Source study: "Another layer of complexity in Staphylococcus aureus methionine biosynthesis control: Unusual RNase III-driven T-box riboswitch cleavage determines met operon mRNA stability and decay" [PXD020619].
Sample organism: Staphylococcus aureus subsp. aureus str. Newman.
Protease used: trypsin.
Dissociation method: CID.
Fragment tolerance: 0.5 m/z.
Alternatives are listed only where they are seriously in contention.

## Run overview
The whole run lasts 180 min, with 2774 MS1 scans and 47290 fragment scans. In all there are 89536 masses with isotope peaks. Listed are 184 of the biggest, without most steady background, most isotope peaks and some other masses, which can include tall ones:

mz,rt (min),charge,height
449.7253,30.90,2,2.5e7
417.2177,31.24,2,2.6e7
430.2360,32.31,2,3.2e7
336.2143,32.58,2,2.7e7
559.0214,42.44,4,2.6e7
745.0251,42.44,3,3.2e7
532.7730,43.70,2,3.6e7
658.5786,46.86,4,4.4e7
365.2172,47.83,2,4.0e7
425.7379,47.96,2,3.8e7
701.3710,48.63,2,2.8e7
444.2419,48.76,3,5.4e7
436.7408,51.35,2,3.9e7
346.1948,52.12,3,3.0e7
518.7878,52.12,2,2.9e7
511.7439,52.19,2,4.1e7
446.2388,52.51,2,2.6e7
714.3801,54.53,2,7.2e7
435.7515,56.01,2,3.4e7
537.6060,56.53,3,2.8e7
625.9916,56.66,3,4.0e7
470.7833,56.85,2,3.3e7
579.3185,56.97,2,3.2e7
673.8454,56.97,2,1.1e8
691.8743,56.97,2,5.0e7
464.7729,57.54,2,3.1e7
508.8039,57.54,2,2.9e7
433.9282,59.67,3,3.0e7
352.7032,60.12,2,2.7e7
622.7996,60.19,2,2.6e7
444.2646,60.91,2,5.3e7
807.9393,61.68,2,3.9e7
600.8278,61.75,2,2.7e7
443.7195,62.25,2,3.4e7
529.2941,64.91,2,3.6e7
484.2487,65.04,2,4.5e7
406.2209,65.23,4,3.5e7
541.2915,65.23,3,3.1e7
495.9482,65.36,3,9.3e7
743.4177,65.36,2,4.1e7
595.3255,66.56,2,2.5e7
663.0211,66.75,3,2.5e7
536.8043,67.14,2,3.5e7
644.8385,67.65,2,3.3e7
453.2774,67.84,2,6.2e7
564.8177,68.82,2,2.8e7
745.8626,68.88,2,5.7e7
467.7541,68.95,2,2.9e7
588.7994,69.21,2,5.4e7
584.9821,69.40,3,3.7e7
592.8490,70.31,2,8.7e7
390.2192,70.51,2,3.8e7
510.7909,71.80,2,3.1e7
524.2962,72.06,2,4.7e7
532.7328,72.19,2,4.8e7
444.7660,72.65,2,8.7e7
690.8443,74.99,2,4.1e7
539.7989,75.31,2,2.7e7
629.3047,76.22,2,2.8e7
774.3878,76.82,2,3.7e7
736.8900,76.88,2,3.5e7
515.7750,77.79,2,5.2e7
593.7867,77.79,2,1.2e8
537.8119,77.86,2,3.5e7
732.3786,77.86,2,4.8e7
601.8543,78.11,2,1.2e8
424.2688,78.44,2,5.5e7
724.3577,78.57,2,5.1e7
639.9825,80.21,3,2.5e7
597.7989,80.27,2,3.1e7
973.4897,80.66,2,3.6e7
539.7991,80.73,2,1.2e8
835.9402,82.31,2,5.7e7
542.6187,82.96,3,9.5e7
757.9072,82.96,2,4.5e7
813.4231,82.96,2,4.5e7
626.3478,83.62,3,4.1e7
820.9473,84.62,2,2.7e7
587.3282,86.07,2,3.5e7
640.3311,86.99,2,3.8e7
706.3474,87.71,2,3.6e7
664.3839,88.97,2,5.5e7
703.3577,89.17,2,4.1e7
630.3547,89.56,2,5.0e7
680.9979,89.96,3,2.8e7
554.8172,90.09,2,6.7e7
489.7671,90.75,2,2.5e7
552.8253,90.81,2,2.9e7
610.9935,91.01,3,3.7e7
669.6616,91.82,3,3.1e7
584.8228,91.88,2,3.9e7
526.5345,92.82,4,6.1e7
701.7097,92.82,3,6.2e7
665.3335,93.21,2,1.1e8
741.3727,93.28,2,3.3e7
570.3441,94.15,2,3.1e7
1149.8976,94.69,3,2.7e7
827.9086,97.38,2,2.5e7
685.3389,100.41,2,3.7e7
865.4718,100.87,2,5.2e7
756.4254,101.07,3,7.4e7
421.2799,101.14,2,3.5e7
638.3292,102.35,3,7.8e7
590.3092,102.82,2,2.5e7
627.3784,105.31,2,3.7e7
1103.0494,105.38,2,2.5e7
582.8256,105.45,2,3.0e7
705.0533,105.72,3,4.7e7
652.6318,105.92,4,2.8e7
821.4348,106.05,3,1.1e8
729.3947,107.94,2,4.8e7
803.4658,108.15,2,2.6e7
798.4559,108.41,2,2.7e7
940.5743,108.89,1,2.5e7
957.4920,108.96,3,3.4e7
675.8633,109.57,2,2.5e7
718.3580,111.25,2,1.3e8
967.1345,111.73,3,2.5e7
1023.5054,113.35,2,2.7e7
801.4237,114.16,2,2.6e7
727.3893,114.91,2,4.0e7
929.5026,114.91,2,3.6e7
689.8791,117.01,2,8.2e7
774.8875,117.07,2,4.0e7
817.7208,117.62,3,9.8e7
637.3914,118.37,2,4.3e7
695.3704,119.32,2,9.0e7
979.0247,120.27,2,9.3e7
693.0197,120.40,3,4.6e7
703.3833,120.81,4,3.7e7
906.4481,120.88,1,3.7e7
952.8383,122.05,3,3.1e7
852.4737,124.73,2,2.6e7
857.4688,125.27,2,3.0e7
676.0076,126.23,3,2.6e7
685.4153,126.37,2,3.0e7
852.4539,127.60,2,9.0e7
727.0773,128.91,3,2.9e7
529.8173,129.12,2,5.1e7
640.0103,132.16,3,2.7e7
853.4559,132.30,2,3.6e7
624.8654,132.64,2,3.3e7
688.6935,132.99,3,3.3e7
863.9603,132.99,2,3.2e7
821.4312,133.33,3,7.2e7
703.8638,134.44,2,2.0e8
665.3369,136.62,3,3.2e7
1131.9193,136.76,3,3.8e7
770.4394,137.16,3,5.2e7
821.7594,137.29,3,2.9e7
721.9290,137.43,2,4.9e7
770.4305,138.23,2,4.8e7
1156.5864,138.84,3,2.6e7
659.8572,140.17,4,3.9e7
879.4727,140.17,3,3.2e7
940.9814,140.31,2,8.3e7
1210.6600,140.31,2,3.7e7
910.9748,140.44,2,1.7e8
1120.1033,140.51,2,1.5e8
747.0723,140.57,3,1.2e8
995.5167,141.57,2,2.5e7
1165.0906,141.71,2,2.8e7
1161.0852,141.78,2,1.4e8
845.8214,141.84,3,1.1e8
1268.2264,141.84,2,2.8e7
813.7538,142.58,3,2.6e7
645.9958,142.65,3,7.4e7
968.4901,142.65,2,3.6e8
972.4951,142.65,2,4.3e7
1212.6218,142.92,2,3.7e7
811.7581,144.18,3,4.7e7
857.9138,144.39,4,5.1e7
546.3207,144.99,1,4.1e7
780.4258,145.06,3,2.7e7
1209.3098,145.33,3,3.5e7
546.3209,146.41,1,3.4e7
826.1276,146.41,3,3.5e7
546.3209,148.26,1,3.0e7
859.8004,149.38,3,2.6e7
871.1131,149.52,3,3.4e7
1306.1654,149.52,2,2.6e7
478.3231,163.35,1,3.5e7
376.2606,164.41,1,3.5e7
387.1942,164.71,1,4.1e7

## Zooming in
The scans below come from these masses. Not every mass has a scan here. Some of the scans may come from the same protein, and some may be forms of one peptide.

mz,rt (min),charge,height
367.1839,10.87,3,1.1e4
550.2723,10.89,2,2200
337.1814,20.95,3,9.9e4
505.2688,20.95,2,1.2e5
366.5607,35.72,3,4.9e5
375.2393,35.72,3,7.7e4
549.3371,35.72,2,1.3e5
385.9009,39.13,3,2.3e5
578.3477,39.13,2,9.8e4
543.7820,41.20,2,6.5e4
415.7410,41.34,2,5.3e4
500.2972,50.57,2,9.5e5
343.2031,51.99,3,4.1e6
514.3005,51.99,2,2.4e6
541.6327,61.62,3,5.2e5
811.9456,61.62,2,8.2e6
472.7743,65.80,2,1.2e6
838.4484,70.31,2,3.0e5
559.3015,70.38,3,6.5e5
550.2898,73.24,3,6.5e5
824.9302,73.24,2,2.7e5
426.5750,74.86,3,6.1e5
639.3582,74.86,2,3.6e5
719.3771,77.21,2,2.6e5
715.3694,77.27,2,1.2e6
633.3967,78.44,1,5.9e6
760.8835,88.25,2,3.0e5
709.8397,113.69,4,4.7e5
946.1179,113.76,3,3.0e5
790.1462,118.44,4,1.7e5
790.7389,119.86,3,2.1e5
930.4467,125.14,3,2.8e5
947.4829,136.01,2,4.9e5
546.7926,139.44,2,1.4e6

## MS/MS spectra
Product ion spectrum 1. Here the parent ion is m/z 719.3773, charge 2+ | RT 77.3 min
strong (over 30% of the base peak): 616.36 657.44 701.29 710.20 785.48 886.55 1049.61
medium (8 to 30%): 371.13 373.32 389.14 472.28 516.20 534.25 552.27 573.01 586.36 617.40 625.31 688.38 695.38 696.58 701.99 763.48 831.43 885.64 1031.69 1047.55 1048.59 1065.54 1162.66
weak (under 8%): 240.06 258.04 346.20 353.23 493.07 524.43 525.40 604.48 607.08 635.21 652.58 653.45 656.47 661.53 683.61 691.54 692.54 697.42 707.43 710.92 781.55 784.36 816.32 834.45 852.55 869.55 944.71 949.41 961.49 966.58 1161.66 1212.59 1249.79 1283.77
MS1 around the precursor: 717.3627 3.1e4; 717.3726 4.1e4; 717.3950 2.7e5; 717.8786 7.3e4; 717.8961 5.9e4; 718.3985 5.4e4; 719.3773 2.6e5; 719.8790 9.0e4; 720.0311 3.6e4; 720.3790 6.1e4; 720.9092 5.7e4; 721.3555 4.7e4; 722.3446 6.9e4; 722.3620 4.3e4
Marked peaks:
y3 +FAK[Label:13C(6)15N(2)] 373.32
y4 +V 472.28
y5 +N 586.36
y6 +A 657.44
y7 +Q 785.48
y8 +T 886.55
y9 +Y 1049.61
y9^2 525.40
y10 +L 1162.66
y11 +S 1249.79
b4 389.14
b5 +Y 552.27
b6 +T 653.45
b7 +Q 781.55
b8 +A 852.55
b9 +N 966.58
b10 +V 1065.54
b11 +F 1212.59
b12 +A 1283.77
y8-NH3 869.55
y10-H2O^2 573.01
y11-H2O^2 616.36
b3-H2O 258.04
b4-H2O 371.13
b5-H2O 534.25
b7-H2O 763.48
b8-H2O 834.45
b9-NH3 949.41
b10-H2O 1047.55
b10-NH3 1048.59
a5 524.43
a6 or y11^2 625.31
precursor-H2O^2 710.20
Proposed sequence: STSLYTQANVFAK[Label:13C(6)15N(2)]
Estimated probability: 99%
From: Protein translocase subunit SecA 1 (secA1, A6QF62)

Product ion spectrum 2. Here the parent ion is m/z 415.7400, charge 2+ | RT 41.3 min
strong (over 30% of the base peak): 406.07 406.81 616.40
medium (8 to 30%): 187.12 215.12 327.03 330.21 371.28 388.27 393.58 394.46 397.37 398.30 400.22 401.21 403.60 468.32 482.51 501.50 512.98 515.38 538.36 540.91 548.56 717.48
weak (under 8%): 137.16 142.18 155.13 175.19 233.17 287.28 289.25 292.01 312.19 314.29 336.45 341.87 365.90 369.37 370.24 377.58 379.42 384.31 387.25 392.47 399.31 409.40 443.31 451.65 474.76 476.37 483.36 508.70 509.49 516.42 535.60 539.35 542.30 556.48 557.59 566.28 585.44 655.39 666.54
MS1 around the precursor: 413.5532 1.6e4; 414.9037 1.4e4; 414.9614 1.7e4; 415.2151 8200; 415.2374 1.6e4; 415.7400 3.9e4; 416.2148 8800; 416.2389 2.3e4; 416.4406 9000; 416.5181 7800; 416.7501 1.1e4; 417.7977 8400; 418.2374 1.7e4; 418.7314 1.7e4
Marked peaks:
y1 +R 175.19
y2 +N 289.25
y3 +V 388.27
y4 +I 501.50
y5 +D 616.40
y6 +T 717.48
b2 +IT 215.12
b3 +D 330.21
b4 +I 443.31
b5 +V 542.30
y3-NH3 371.28
b3-H2O 312.19
a2 187.12
precursor-H2O^2 406.81
Proposed sequence: ITDIVNR
Estimated probability: 99%
From: DNA mismatch repair protein MutL (mutL, A6QGJ5)

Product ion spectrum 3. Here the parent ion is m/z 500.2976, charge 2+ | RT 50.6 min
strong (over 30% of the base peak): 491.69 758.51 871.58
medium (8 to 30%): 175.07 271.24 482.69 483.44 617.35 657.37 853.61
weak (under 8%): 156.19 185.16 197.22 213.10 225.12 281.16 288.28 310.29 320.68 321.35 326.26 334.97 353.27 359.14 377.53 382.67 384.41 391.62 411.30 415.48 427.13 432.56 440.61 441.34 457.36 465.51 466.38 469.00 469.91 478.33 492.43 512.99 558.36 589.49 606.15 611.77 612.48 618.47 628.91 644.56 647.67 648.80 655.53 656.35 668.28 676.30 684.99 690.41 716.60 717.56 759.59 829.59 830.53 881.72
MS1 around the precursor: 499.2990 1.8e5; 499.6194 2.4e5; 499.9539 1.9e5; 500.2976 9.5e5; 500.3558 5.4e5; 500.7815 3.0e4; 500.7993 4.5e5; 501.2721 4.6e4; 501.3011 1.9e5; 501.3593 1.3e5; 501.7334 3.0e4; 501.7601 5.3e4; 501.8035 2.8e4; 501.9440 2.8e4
Marked peaks:
y2 +YK 310.29
y3 +T 411.30
y4 +F 558.36
y5 +V 657.37
y6 +T 758.51
y7 +I 871.58
b5 589.49
b6 +T 690.41
b7 +Y 853.61
b3-NH3 326.26
precursor-H2O^2 491.69
y6 13C 759.59
Proposed sequence: KITVFTYK
Estimated probability: 99%
From: Large ribosomal subunit protein bL21 (rplU, A6QHI9)

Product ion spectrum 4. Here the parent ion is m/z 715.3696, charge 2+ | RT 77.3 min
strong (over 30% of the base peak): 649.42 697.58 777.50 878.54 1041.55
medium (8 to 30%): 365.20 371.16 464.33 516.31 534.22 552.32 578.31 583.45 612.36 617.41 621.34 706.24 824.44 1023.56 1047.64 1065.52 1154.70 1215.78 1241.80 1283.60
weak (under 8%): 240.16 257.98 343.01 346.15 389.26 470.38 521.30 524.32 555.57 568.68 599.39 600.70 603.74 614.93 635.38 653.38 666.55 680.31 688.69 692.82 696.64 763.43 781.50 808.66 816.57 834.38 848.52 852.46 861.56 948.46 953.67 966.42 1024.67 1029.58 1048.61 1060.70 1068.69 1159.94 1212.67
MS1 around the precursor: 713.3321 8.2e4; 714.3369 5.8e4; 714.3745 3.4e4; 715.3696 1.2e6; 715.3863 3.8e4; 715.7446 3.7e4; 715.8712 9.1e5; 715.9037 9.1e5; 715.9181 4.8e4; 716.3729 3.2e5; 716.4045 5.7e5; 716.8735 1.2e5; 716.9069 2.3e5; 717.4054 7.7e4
Compared with scan 1, the neutral mass is about 8.02 Da lighter. Recurring here: scan 1's b5, b6, b7, b8, b9, b10, b11 and b12. Moved by the same mass: that scan's y3 to 365.20, y4 to 464.33, y5 to 578.31, y6 to 649.42, y7 to 777.50.
Marked peaks:
y3 +FAK 365.20
y4 +V 464.33
y5 +N 578.31
y6 +A 649.42
y7 +Q 777.50
y8 +T 878.54
y9 +Y 1041.55
y9^2 521.30
y10 +L 1154.70
y11 +S 1241.80
y11^2 621.34
b4 389.26
b5 +Y 552.32
b6 +T 653.38
b7 +Q 781.50
b8 +A 852.46
b9 +N 966.42
b10 +V 1065.52
b11 +F 1212.67
b12 +A 1283.60
y8-NH3 861.56
y9-H2O 1023.56
y11-H2O^2 612.36
b4-H2O 371.16
b5-H2O 534.22
b6-H2O 635.38
b7-H2O 763.43
b8-H2O 834.38
b9-H2O 948.46
b10-H2O 1047.64
a5 524.32
a8 824.44
precursor-H2O^2 706.24
y9-H2O 13C 1024.67
Proposed sequence: STSLYTQANVFAK
Estimated probability: 99%
From: Protein translocase subunit SecA 1 (secA1, A6QF62)

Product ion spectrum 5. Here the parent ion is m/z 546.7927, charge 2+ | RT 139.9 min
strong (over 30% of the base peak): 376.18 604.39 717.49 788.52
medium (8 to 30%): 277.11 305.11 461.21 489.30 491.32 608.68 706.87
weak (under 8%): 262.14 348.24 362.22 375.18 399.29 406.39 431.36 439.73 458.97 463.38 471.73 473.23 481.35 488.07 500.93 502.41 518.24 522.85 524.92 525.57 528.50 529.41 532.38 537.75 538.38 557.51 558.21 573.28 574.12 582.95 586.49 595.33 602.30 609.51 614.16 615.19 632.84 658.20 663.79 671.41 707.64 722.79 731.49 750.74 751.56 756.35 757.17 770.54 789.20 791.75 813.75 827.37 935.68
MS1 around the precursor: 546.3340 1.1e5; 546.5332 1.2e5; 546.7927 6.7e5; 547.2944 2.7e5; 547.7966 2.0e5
Marked peaks:
y4 362.22
y5 +E 491.32
y6 +I 604.39
y7 +I 717.49
y8 +A 788.52
y9 +F 935.68
b2 +[Delta:H(2)C(2)]-MF 305.11
b3 +A 376.18
b4 +I 489.30
b5 +I 602.30
b6 +E 731.49
a2 277.11
a4 461.21
Proposed sequence: [Delta:H(2)C(2)]-MFAIIETGGK
Estimated probability: 85%
From: Large ribosomal subunit protein bL21 (rplU, A6QHI9)

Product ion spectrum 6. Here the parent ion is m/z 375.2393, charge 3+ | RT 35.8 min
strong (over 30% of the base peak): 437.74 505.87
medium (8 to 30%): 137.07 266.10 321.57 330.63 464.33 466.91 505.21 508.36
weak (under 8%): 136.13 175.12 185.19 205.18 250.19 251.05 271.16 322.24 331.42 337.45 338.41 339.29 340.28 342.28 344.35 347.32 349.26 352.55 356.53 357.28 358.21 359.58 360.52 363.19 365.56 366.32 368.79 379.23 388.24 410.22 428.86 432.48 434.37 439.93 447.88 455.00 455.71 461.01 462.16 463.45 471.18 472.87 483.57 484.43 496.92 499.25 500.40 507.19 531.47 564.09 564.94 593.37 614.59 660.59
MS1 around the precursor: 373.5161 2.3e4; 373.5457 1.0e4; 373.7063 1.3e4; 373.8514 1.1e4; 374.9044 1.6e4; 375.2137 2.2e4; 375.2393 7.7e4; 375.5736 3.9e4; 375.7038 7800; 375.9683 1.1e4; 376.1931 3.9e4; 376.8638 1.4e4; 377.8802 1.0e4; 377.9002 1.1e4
Marked peaks:
y4 531.47
y4^2 266.10
y5^2 +E 330.63
y6^2 +D 388.24
y7^2 +V 437.74
y8^2 +K[Label:13C(6)15N(2)] 505.87
b2 +IK[Label:13C(6)15N(2)] 250.19
b4 +VD 464.33
b5 +E 593.37
Proposed sequence: IK[Label:13C(6)15N(2)]VDEPLK[Label:13C(6)15N(2)]R[Label:13C(6)15N(4)]
Estimated probability: 99%
From: UDP-N-acetylenolpyruvoylglucosamine reductase (murB, A6QF47)

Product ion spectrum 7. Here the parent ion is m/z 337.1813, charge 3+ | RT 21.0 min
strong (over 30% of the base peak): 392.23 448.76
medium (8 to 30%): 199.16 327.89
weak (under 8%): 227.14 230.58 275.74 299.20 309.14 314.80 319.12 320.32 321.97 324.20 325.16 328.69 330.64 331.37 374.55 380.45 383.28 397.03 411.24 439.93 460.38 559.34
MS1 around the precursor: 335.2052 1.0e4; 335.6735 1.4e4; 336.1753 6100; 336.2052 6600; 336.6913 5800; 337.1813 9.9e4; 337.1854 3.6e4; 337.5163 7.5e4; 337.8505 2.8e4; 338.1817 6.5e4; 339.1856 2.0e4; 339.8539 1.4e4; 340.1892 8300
Marked peaks:
y4 460.38
y7^2 +GEH 392.23
y8^2 +I 448.76
b2 +II 227.14
y7-H2O^2 383.28
a2 199.16
Proposed sequence: IIGEHPKES
Estimated probability: 99%
From: UDP-N-acetylenolpyruvoylglucosamine reductase (murB, A6QF47)

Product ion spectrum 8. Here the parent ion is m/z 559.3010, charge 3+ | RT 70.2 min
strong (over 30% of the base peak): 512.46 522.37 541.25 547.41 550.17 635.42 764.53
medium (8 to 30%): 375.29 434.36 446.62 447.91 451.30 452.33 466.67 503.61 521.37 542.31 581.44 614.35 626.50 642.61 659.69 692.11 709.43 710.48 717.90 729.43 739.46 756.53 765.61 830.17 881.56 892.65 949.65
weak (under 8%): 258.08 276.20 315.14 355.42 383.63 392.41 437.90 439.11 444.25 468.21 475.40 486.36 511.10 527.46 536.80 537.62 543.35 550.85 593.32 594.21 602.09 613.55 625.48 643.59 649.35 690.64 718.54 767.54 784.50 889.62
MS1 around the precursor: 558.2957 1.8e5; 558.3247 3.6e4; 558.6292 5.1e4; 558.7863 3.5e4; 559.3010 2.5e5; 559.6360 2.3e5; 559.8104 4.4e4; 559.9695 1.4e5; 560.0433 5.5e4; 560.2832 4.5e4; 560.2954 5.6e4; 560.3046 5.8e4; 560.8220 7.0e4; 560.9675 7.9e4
Marked peaks:
y2 +EK 276.20
y3 +V 375.29
y4 +F 522.37
y5 +I 635.42
y6 +E 764.53
y7 +Q 892.65
y7^2 446.62
y8 +G 949.65
y8^2 475.40
y12^2 717.90
b7 784.50
b9^2 +QE 521.37
b4-H2O 451.30
b5-NH3 581.44
b6-NH3 710.48
b8-H2O^2 447.91
b9-H2O^2 512.46
b11-H2O^2 642.61
b12-H2O^2 692.11
b13-H2O^2 or a7 756.53
Proposed sequence: QIKVEEGQEIFVEK
Estimated probability: 99%
From: Large ribosomal subunit protein bL21 (rplU, A6QHI9)

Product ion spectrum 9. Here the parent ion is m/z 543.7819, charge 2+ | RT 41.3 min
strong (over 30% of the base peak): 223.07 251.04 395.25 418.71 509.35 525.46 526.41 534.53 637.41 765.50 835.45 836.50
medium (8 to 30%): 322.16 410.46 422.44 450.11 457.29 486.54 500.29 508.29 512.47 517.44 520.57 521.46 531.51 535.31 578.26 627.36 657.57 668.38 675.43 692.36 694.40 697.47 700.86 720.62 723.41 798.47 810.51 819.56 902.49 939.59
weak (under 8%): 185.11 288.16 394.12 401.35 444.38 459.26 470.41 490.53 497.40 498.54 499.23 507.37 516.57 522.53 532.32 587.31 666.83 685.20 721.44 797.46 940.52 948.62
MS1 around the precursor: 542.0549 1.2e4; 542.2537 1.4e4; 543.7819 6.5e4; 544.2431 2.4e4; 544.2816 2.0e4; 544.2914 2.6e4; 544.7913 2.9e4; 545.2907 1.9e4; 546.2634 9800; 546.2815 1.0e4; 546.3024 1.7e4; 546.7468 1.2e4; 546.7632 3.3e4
Marked peaks:
y1 +R[Label:13C(6)15N(4)] 185.11
y3 +PL 395.25
y4 +N 509.35
y5 +Q 637.41
y6 +Q 765.50
y7 +A 836.50
y7^2 418.71
y8^2 +Y 500.29
b2 +SY 251.04
b3 +A 322.16
b4 +Q 450.11
b5 +Q 578.26
b6 +N 692.36
b8 +PL 902.49
a2 223.07
precursor-H2O^2 534.53
Proposed sequence: SYAQQNPLR[Label:13C(6)15N(4)]
Estimated probability: 99%
From: Protein translocase subunit SecA 1 (secA1, A6QF62)

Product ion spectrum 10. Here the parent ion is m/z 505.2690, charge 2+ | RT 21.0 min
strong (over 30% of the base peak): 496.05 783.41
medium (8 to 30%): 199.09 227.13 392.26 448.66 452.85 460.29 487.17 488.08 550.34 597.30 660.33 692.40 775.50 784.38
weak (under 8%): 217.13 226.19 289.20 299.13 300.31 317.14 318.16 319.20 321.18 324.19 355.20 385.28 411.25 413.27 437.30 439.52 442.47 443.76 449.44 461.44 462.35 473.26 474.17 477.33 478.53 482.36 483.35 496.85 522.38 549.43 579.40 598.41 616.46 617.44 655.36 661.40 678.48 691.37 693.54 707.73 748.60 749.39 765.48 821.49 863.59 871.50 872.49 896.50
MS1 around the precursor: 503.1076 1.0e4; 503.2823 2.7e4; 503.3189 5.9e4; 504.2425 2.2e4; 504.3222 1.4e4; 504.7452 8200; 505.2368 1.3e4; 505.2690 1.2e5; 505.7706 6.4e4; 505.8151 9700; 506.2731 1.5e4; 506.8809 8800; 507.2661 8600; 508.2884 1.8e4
The same neutral mass as scan 7, at another charge and at about the same time. Shared peaks include scan 7's b2, y4, y7^2 and y8^2.
Marked peaks:
y4 460.29
y5 +H 597.30
y7 +GE 783.41
y7^2 392.26
y8 +I 896.50
y8^2 448.66
b2 +II 227.13
b4 +GE 413.27
b5 +H 550.34
b7 +PK 775.50
b8^2 +E 452.85
y2-H2O 217.13
y5-H2O 579.40
y7-H2O 765.48
a2 199.09
a5 522.38
precursor-H2O^2 496.05
y4 13C 461.44
y5 13C 598.41
y7 13C 784.38
Proposed sequence: IIGEHPKES
Estimated probability: 99%
From: UDP-N-acetylenolpyruvoylglucosamine reductase (murB, A6QF47)

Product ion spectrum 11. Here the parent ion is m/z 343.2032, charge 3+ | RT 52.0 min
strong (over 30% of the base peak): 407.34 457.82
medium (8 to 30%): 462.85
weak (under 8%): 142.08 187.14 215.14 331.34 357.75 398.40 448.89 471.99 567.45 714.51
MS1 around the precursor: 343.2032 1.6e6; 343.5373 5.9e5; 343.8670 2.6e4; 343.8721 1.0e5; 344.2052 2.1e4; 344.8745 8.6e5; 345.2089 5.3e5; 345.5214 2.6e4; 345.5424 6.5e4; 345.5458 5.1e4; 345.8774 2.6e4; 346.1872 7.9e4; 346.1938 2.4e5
Marked peaks:
y4 567.45
y5 +F 714.51
y5^2 357.75
y6^2 +V 407.34
y7^2 +T 457.82
b2 +IT 215.14
y6-H2O^2 398.40
y7-H2O^2 448.89
a2 187.14
Proposed sequence: ITVFTYKR
Estimated probability: 99%
From: Large ribosomal subunit protein bL21 (rplU, A6QHI9)

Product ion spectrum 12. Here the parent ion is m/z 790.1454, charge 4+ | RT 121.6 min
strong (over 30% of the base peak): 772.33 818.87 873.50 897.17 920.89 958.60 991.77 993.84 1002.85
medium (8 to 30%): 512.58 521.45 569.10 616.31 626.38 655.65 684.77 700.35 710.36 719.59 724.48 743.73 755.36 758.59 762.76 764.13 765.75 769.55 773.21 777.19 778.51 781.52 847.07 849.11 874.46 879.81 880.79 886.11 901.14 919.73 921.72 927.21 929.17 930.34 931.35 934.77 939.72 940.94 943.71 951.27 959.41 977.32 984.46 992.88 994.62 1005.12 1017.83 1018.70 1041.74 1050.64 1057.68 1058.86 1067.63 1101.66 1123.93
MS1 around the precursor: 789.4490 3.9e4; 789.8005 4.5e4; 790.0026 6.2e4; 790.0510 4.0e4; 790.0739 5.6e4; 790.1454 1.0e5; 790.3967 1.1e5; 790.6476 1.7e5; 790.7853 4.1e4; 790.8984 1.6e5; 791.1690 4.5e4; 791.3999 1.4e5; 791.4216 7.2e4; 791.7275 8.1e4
Marked peaks:
y7 873.50
y16^2 929.17
y17^2 +F 1002.85
y23^3 897.17
b15^2 886.11
b16^2 +D 943.71
y7 13C 874.46
Proposed sequence: QIKVEEGQEIFVEKLDVNEGDTFTFDK
Estimated probability: 99%
From: Large ribosomal subunit protein bL21 (rplU, A6QHI9)

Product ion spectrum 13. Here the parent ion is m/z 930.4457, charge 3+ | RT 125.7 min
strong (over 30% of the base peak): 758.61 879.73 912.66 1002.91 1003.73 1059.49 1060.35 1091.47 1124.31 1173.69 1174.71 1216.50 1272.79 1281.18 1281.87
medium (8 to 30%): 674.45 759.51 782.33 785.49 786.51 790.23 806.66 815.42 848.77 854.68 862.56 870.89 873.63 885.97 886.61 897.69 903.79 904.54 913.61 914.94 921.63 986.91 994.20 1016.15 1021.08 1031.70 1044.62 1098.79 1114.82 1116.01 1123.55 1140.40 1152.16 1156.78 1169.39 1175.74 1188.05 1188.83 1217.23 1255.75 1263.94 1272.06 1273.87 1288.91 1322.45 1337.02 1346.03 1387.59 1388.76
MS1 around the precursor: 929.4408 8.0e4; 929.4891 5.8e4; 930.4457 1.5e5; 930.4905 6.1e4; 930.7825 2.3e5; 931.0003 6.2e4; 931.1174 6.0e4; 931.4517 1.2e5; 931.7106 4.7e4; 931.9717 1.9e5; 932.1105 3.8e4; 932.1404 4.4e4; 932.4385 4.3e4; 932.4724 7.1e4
Marked peaks:
y6 758.61
y7 +D 873.63
y9 +EG 1059.49
y12 +DVN[Deamidated] 1388.76
y17^2 1002.91
y19^2 +EI 1124.31
y21^2 +GQ 1216.50
y22^2 +E 1281.18
y23^2 +E 1346.03
b7 785.49
b9 +FV 1031.70
b11 +EK 1288.91
b23^2 1322.45
y11-H2O or b22-H2O^2 1255.75
y6 13C 759.51
y9 13C 1060.35
Proposed sequence: VEEGQEIFVEKLDVN[Deamidated]EGDTFTFDK
Estimated probability: 30%
From: Large ribosomal subunit protein bL21 (rplU, A6QHI9), if the peptide is right

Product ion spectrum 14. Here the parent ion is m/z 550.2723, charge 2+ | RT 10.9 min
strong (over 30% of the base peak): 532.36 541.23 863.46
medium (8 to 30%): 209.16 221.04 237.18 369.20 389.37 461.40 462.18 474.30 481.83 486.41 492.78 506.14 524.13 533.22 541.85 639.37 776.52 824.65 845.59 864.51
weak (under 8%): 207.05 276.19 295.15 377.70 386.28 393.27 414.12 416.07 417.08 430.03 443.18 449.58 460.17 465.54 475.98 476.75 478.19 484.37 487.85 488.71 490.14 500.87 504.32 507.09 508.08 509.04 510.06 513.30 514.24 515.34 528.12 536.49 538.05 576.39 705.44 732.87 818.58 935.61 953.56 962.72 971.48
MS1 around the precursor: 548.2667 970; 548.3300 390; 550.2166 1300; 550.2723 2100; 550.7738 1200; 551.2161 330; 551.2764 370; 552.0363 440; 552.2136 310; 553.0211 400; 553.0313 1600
Marked peaks:
y2 +EK 276.19
y4 +GK 461.40
y5 +D 576.39
y6 +E 705.44
y7 +A 776.52
y8 +S 863.46
y9^2 +V 481.83
b2 +HV 237.18
b6 639.37
b9 +GKE 953.56
y3-H2O 386.28
a2 209.16
precursor-H2O^2 541.23
y8 13C 864.51
Proposed sequence: HVSAEDGKEK
Estimated probability: 99%
From: Protein translocase subunit SecA 1 (secA1, A6QF62)

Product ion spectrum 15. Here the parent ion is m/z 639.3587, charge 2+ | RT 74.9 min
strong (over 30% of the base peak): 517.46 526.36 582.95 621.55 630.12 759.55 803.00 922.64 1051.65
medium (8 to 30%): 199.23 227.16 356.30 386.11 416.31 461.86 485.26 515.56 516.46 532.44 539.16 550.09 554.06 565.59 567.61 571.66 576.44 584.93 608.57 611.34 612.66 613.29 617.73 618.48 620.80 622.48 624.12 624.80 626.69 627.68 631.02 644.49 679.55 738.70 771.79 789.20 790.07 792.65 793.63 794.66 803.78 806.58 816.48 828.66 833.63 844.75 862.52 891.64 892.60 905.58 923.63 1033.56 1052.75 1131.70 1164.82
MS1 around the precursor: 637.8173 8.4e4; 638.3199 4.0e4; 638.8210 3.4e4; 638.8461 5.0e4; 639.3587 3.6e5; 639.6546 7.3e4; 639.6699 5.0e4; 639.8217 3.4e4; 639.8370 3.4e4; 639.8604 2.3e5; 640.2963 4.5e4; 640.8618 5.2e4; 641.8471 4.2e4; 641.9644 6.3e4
Marked peaks:
y3 +LRK 416.31
y4 +V 515.56
y5 +E 644.49
y6 +D 759.55
y7 +Y 922.64
y7^2 461.86
y8 +E 1051.65
y8^2 526.36
y9 +L 1164.82
y9^2 582.95
b2 +IL 227.16
b3 +E 356.30
b7 862.52
b9 +LR 1131.70
y7-NH3 905.58
y8-H2O^2 517.46
a2 199.23
precursor-H2O^2 630.12
y7 13C 923.63
y8 13C 1052.75
Proposed sequence: ILEYDEVLRK
Estimated probability: 99%
From: Protein translocase subunit SecA 1 (secA1, A6QF62)

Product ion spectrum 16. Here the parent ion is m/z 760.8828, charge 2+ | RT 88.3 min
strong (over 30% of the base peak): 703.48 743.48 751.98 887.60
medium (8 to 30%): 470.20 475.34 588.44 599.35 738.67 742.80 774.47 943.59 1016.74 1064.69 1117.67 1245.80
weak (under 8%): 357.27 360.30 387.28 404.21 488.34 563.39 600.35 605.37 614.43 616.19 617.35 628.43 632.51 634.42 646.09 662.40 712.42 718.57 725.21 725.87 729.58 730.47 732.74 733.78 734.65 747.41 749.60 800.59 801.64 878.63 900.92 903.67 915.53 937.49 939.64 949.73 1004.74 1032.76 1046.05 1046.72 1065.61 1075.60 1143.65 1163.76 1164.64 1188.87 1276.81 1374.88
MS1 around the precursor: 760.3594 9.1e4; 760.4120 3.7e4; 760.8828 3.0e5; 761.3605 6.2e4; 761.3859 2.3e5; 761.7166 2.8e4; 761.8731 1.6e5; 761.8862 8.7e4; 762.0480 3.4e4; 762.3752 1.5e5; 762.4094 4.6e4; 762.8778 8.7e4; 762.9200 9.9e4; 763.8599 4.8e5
Marked peaks:
y3 +NVK 360.30
y4 +D 475.34
y5 +I 588.44
y6 +D 703.48
y7 +A 774.47
y8 +L 887.60
y9 +E 1016.74
y10 +T 1117.67
y11 +Q 1245.80
b3 +QFQ 404.21
b5 +TE 634.42
b6 +L 747.41
b9 +ADI 1046.72
b3-NH3 387.28
b4-NH3 488.34
b7-H2O 800.59
b8-H2O 915.53
b10-H2O 1143.65
precursor-H2O^2 751.98
Proposed sequence: QFQTELADIDNVK
Estimated probability: 99%
From: Protein translocase subunit SecA 1 (secA1, A6QF62)

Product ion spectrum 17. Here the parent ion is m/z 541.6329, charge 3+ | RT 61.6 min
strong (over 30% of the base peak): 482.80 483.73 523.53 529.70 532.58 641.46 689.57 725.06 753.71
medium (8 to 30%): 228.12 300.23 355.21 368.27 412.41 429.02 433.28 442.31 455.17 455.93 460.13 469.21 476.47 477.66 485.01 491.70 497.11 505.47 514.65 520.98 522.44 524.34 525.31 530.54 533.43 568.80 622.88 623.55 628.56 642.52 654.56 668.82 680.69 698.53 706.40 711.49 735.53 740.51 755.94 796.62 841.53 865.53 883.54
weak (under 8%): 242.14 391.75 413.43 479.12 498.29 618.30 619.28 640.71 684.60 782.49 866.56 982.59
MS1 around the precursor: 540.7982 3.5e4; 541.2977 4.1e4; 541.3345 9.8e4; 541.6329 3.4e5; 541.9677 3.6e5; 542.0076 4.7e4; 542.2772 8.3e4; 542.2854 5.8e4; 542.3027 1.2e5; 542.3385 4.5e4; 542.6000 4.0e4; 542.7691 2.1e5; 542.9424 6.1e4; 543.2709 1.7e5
Marked peaks:
y3 +VNK[Label:13C(6)15N(2)] 368.27
y4 +T 469.21
y6 +TA 641.46
y7 +V 740.51
y8 +T 841.53
y14^2 698.53
b3 +VGA 228.12
b7 654.56
b8 +G 711.49
b9 +A 782.49
b9^2 391.75
b10 +T 883.54
b10^2 442.31
b11 +V 982.59
b14^2 +TAT 628.56
y5-H2O 522.44
y14-H2O^2 689.57
y16-H2O^2 753.71
b11-H2O^2 482.80
b14-H2O^2 619.28
y6 13C 642.52
Proposed sequence: VGAPTVEGATVTATVNK[Label:13C(6)15N(2)]
Estimated probability: 99%
From: Large ribosomal subunit protein bL21 (rplU, A6QHI9)

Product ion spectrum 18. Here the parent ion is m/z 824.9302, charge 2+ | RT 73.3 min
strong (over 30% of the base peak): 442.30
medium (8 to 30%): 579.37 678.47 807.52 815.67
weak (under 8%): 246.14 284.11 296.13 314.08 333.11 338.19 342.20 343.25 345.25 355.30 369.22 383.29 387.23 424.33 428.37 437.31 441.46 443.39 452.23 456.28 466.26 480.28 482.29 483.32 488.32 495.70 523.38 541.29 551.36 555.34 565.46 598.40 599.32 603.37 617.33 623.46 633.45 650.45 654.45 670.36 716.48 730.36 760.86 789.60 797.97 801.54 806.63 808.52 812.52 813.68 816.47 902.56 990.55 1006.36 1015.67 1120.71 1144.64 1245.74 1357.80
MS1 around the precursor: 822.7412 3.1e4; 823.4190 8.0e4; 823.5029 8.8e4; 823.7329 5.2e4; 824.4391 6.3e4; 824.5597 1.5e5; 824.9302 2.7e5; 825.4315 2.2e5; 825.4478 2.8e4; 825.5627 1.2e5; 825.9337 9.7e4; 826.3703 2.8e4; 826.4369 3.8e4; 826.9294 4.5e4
Against scan 16, this peptide measures about 128.09 Da heavier. Moved by the same mass: scan 16's y4 to 603.37 (y5 here), y5 to 716.48 (y6 here), y7 to 902.56 (y8 here), y8 to 1015.67 (y9 here), y10 to 1245.74 (y11 here).
Marked peaks:
y5 603.37
y6 +I 716.48
y8 +AD 902.56
y9 +L 1015.67
y11 +TE 1245.74
y12-H2O^2 678.47
precursor-H2O^2 815.67
Proposed sequence: QFQTELADIDNVKK
Estimated probability: 99%
From: Protein translocase subunit SecA 1 (secA1, A6QF62)

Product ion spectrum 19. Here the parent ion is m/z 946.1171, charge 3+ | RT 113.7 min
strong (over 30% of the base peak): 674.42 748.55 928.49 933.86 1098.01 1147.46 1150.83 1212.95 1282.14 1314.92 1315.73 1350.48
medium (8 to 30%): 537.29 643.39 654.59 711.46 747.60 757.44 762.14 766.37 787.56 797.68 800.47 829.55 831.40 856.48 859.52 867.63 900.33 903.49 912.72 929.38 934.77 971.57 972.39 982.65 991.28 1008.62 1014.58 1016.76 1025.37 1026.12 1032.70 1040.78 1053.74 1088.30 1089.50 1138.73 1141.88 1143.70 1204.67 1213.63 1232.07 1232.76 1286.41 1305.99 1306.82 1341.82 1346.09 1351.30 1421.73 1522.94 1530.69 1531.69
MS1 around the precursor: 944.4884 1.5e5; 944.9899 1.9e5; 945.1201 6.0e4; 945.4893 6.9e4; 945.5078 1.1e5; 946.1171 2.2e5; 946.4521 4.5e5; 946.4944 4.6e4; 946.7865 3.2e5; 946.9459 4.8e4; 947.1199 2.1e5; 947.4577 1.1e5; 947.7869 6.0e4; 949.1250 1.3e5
Marked peaks:
y4 537.29
y5 +H 674.42
y6 +I 787.56
y8 +NL 1014.58
y9 +E 1143.70
y11 +DY 1421.73
y11^2 711.46
y12 +T 1522.94
y12^2 762.14
y13^2 +A 797.68
y16^2 +NGT 933.86
y17^2 +D 991.28
y18^2 +V 1040.78
y19^2 +N 1098.01
y20^2 +V 1147.46
y21^2 +M 1212.95
y22^2 +F 1286.41
y23^2 +G 1314.92
y24^2 +A 1350.48
b6 643.39
b7 +N 757.44
b8 +V 856.48
b9 +D 971.57
b15 1530.69
b19^2 1025.37
b21^2 +IH 1150.83
b22^2 +Y 1232.07
b24^2 +VQ 1346.09
b9 13C 972.39
b15 13C 1531.69
Proposed sequence: HAGFMVNVDNGTATDYENLIHYVQK
Estimated probability: 99%
From: UDP-N-acetylenolpyruvoylglucosamine reductase (murB, A6QF47)

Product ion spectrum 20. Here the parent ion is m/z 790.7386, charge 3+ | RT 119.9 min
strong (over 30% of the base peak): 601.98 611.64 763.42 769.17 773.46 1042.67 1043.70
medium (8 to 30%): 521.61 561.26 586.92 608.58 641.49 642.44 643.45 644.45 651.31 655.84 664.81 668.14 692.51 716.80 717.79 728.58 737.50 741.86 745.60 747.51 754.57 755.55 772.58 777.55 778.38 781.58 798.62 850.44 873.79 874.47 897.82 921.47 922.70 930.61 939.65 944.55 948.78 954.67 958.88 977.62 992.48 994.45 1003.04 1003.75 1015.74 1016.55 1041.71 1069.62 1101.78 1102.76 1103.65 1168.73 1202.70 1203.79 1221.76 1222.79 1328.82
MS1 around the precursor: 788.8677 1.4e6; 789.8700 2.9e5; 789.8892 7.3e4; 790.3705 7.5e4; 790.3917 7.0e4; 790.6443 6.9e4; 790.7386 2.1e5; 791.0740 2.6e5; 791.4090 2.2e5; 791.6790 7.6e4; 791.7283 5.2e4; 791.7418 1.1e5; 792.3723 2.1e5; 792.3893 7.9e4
Marked peaks:
y7 798.62
y9 +PF 1042.67
y10 +C[Carbamidomethyl] 1202.70
y10^2 601.98
y13^2 +GMV 745.60
y17^2 930.61
b10 1069.62
b11 +V 1168.73
b12 +C[Carbamidomethyl] 1328.82
b12^2 664.81
b17^2 948.78
y7-NH3 781.58
y9 13C 1043.70
y10 13C 1203.79
Proposed sequence: MIHELGTVGMVC[Carbamidomethyl]PFPLIEAQK
Estimated probability: 90%
From: Uncharacterized protein (NWMN_1951, A0A0H3KHV3)

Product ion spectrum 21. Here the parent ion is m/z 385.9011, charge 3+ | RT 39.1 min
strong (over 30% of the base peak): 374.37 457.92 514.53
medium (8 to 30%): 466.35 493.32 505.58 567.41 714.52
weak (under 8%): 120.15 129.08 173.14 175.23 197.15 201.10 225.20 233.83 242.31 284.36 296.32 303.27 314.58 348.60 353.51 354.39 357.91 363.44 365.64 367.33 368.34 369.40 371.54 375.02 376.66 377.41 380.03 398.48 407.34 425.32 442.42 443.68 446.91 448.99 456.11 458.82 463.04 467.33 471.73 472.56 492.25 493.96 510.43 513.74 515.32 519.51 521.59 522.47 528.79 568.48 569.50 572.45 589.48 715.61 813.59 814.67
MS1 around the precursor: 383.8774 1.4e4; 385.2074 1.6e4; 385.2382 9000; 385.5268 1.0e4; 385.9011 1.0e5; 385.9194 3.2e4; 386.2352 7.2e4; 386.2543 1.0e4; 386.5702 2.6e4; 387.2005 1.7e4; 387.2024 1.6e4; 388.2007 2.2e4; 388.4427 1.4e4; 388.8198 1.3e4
Against scan 11, the neutral mass is about 128.09 Da heavier. Recurring here: that scan's y4, y5, y5^2, y6^2 and y7^2.
Marked peaks:
y1 +R 175.23
y2 +K 303.27
y3 +Y 466.35
y4 +T 567.41
y4^2 284.36
y5 +F 714.52
y5^2 357.91
y6 +V 813.59
y6^2 407.34
y7^2 +T 457.92
y8^2 +I 514.53
b4 442.42
b5 +F 589.48
y8-H2O^2 505.58
b2-NH3 225.20
b4-NH3 425.32
b5-NH3 572.45
y3 13C 467.33
y4 13C 568.48
y5 13C 715.61
y6 13C 814.67
Proposed sequence: KITVFTYKR
Estimated probability: 99%
From: Large ribosomal subunit protein bL21 (rplU, A6QHI9)

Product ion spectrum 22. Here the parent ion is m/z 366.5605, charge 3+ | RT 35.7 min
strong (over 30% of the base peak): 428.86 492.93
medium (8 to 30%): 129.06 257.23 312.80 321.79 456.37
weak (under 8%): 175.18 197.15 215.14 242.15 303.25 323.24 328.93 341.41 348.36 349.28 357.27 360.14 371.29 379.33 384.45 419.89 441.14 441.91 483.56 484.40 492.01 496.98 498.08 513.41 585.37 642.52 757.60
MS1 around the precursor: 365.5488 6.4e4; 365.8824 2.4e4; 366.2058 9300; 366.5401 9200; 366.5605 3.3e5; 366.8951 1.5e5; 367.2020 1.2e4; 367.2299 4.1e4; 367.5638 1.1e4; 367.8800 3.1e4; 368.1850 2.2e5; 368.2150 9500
Marked peaks:
y4 513.41
y4^2 257.23
y5^2 +E 321.79
y6^2 +D 379.33
y7^2 +V 428.86
y8^2 +K 492.93
y8^3 328.93
b2 +IK 242.15
b4 +VD 456.37
b5 +E 585.37
y5-H2O^2 312.80
y7-H2O^2 419.89
b3-H2O 323.24
Proposed sequence: IKVDEPLKR
Estimated probability: 99%
From: UDP-N-acetylenolpyruvoylglucosamine reductase (murB, A6QF47)

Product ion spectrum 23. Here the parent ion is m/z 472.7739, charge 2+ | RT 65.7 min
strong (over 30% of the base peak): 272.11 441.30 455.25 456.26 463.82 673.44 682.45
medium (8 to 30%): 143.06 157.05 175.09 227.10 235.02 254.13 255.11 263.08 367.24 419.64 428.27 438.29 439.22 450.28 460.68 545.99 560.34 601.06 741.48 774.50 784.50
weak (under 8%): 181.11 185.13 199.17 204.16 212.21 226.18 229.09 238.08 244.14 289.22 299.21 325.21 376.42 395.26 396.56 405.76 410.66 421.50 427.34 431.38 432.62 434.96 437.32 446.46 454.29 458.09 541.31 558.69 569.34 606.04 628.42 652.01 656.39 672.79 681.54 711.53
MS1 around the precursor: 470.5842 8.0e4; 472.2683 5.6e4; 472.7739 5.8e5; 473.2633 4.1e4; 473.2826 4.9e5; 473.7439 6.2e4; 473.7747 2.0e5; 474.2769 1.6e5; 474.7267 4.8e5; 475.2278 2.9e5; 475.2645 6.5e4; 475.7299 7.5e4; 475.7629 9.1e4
Marked peaks:
y2 +NA 204.16
y5 +DKI 560.34
y6 +I 673.44
y7 +T 774.50
b2 +[Carbamidomethyl]-LT 272.11
b5 +IDK 628.42
b6 +I 741.48
y3-H2O 299.21
y4-H2O 427.34
y6-NH3 656.39
b2-H2O 254.13
b3-H2O 367.24
a1 143.06
a2 244.14
y4-NH3 or b7^2 428.27
precursor-H2O^2 463.82
Proposed sequence: [Carbamidomethyl]-LTIDKINA
Estimated probability: 75%
From: Large ribosomal subunit protein bL21 (rplU, A6QHI9), if the peptide is right

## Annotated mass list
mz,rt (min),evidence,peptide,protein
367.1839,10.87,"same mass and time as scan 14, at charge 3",HVSAEDGKEK,secA1
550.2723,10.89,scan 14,HVSAEDGKEK,secA1
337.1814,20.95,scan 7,IIGEHPKES,murB
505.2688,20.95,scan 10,IIGEHPKES,murB
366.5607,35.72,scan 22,IKVDEPLKR,murB
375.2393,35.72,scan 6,IK[Label:13C(6)15N(2)]VDEPLK[Label:13C(6)15N(2)]R[Label:13C(6)15N(4)],murB
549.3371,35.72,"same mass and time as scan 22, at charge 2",IKVDEPLKR,murB
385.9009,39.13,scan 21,KITVFTYKR,rplU
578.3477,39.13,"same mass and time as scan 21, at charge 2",KITVFTYKR,rplU
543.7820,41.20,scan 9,SYAQQNPLR[Label:13C(6)15N(4)],secA1
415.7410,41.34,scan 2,ITDIVNR,mutL
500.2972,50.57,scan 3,KITVFTYK,rplU
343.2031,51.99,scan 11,ITVFTYKR,rplU
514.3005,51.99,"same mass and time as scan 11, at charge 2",ITVFTYKR,rplU
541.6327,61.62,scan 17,VGAPTVEGATVTATVNK[Label:13C(6)15N(2)],rplU
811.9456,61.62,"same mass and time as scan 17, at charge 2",VGAPTVEGATVTATVNK[Label:13C(6)15N(2)],rplU
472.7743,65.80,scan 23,[Carbamidomethyl]-LTIDKINA (uncertain),"rplU, if the peptide is right"
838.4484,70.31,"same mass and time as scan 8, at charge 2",QIKVEEGQEIFVEK,rplU
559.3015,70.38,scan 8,QIKVEEGQEIFVEK,rplU
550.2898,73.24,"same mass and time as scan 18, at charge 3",QFQTELADIDNVKK,secA1
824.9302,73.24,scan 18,QFQTELADIDNVKK,secA1
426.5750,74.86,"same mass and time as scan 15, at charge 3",ILEYDEVLRK,secA1
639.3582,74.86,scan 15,ILEYDEVLRK,secA1
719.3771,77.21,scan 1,STSLYTQANVFAK[Label:13C(6)15N(2)],secA1
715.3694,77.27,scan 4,STSLYTQANVFAK,secA1
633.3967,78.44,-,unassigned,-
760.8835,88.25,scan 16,QFQTELADIDNVK,secA1
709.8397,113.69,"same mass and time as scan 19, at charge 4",HAGFMVNVDNGTATDYENLIHYVQK,murB
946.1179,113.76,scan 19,HAGFMVNVDNGTATDYENLIHYVQK,murB
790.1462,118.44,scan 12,QIKVEEGQEIFVEKLDVNEGDTFTFDK,rplU
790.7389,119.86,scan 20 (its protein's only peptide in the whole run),MIHELGTVGMVC[Carbamidomethyl]PFPLIEAQK,Uncharacterized protein (A0A0H3KHV3) (rests on one peptide)
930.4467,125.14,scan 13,VEEGQEIFVEKLDVN[Deamidated]EGDTFTFDK (only a guess),"rplU, if the peptide is right"
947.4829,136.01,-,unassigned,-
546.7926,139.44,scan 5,[Delta:H(2)C(2)]-MFAIIETGGK,rplU

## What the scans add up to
- Scans 1, 4, 9, 14, 15, 16 and 18: 6 peptides of Protein translocase subunit SecA 1 (secA1, A6QF62). These scans cover residues 46-59, 236-248, 602-611, 745-753 and 802-811 of its 843 residues.
- Scans 3, 5, 8, 11, 12, 17 and 21: 7 peptides of Large ribosomal subunit protein bL21 (rplU, A6QHI9). These scans cover residues 1-37, 48-64 and 70-78 of its 102 residues. Scans 13 and 23 may belong here too.
- Scans 6, 7, 10, 19 and 22: 3 peptides of UDP-N-acetylenolpyruvoylglucosamine reductase (murB, A6QF47). These scans cover residues 19-27, 259-283 and 299-307 of its 307 residues.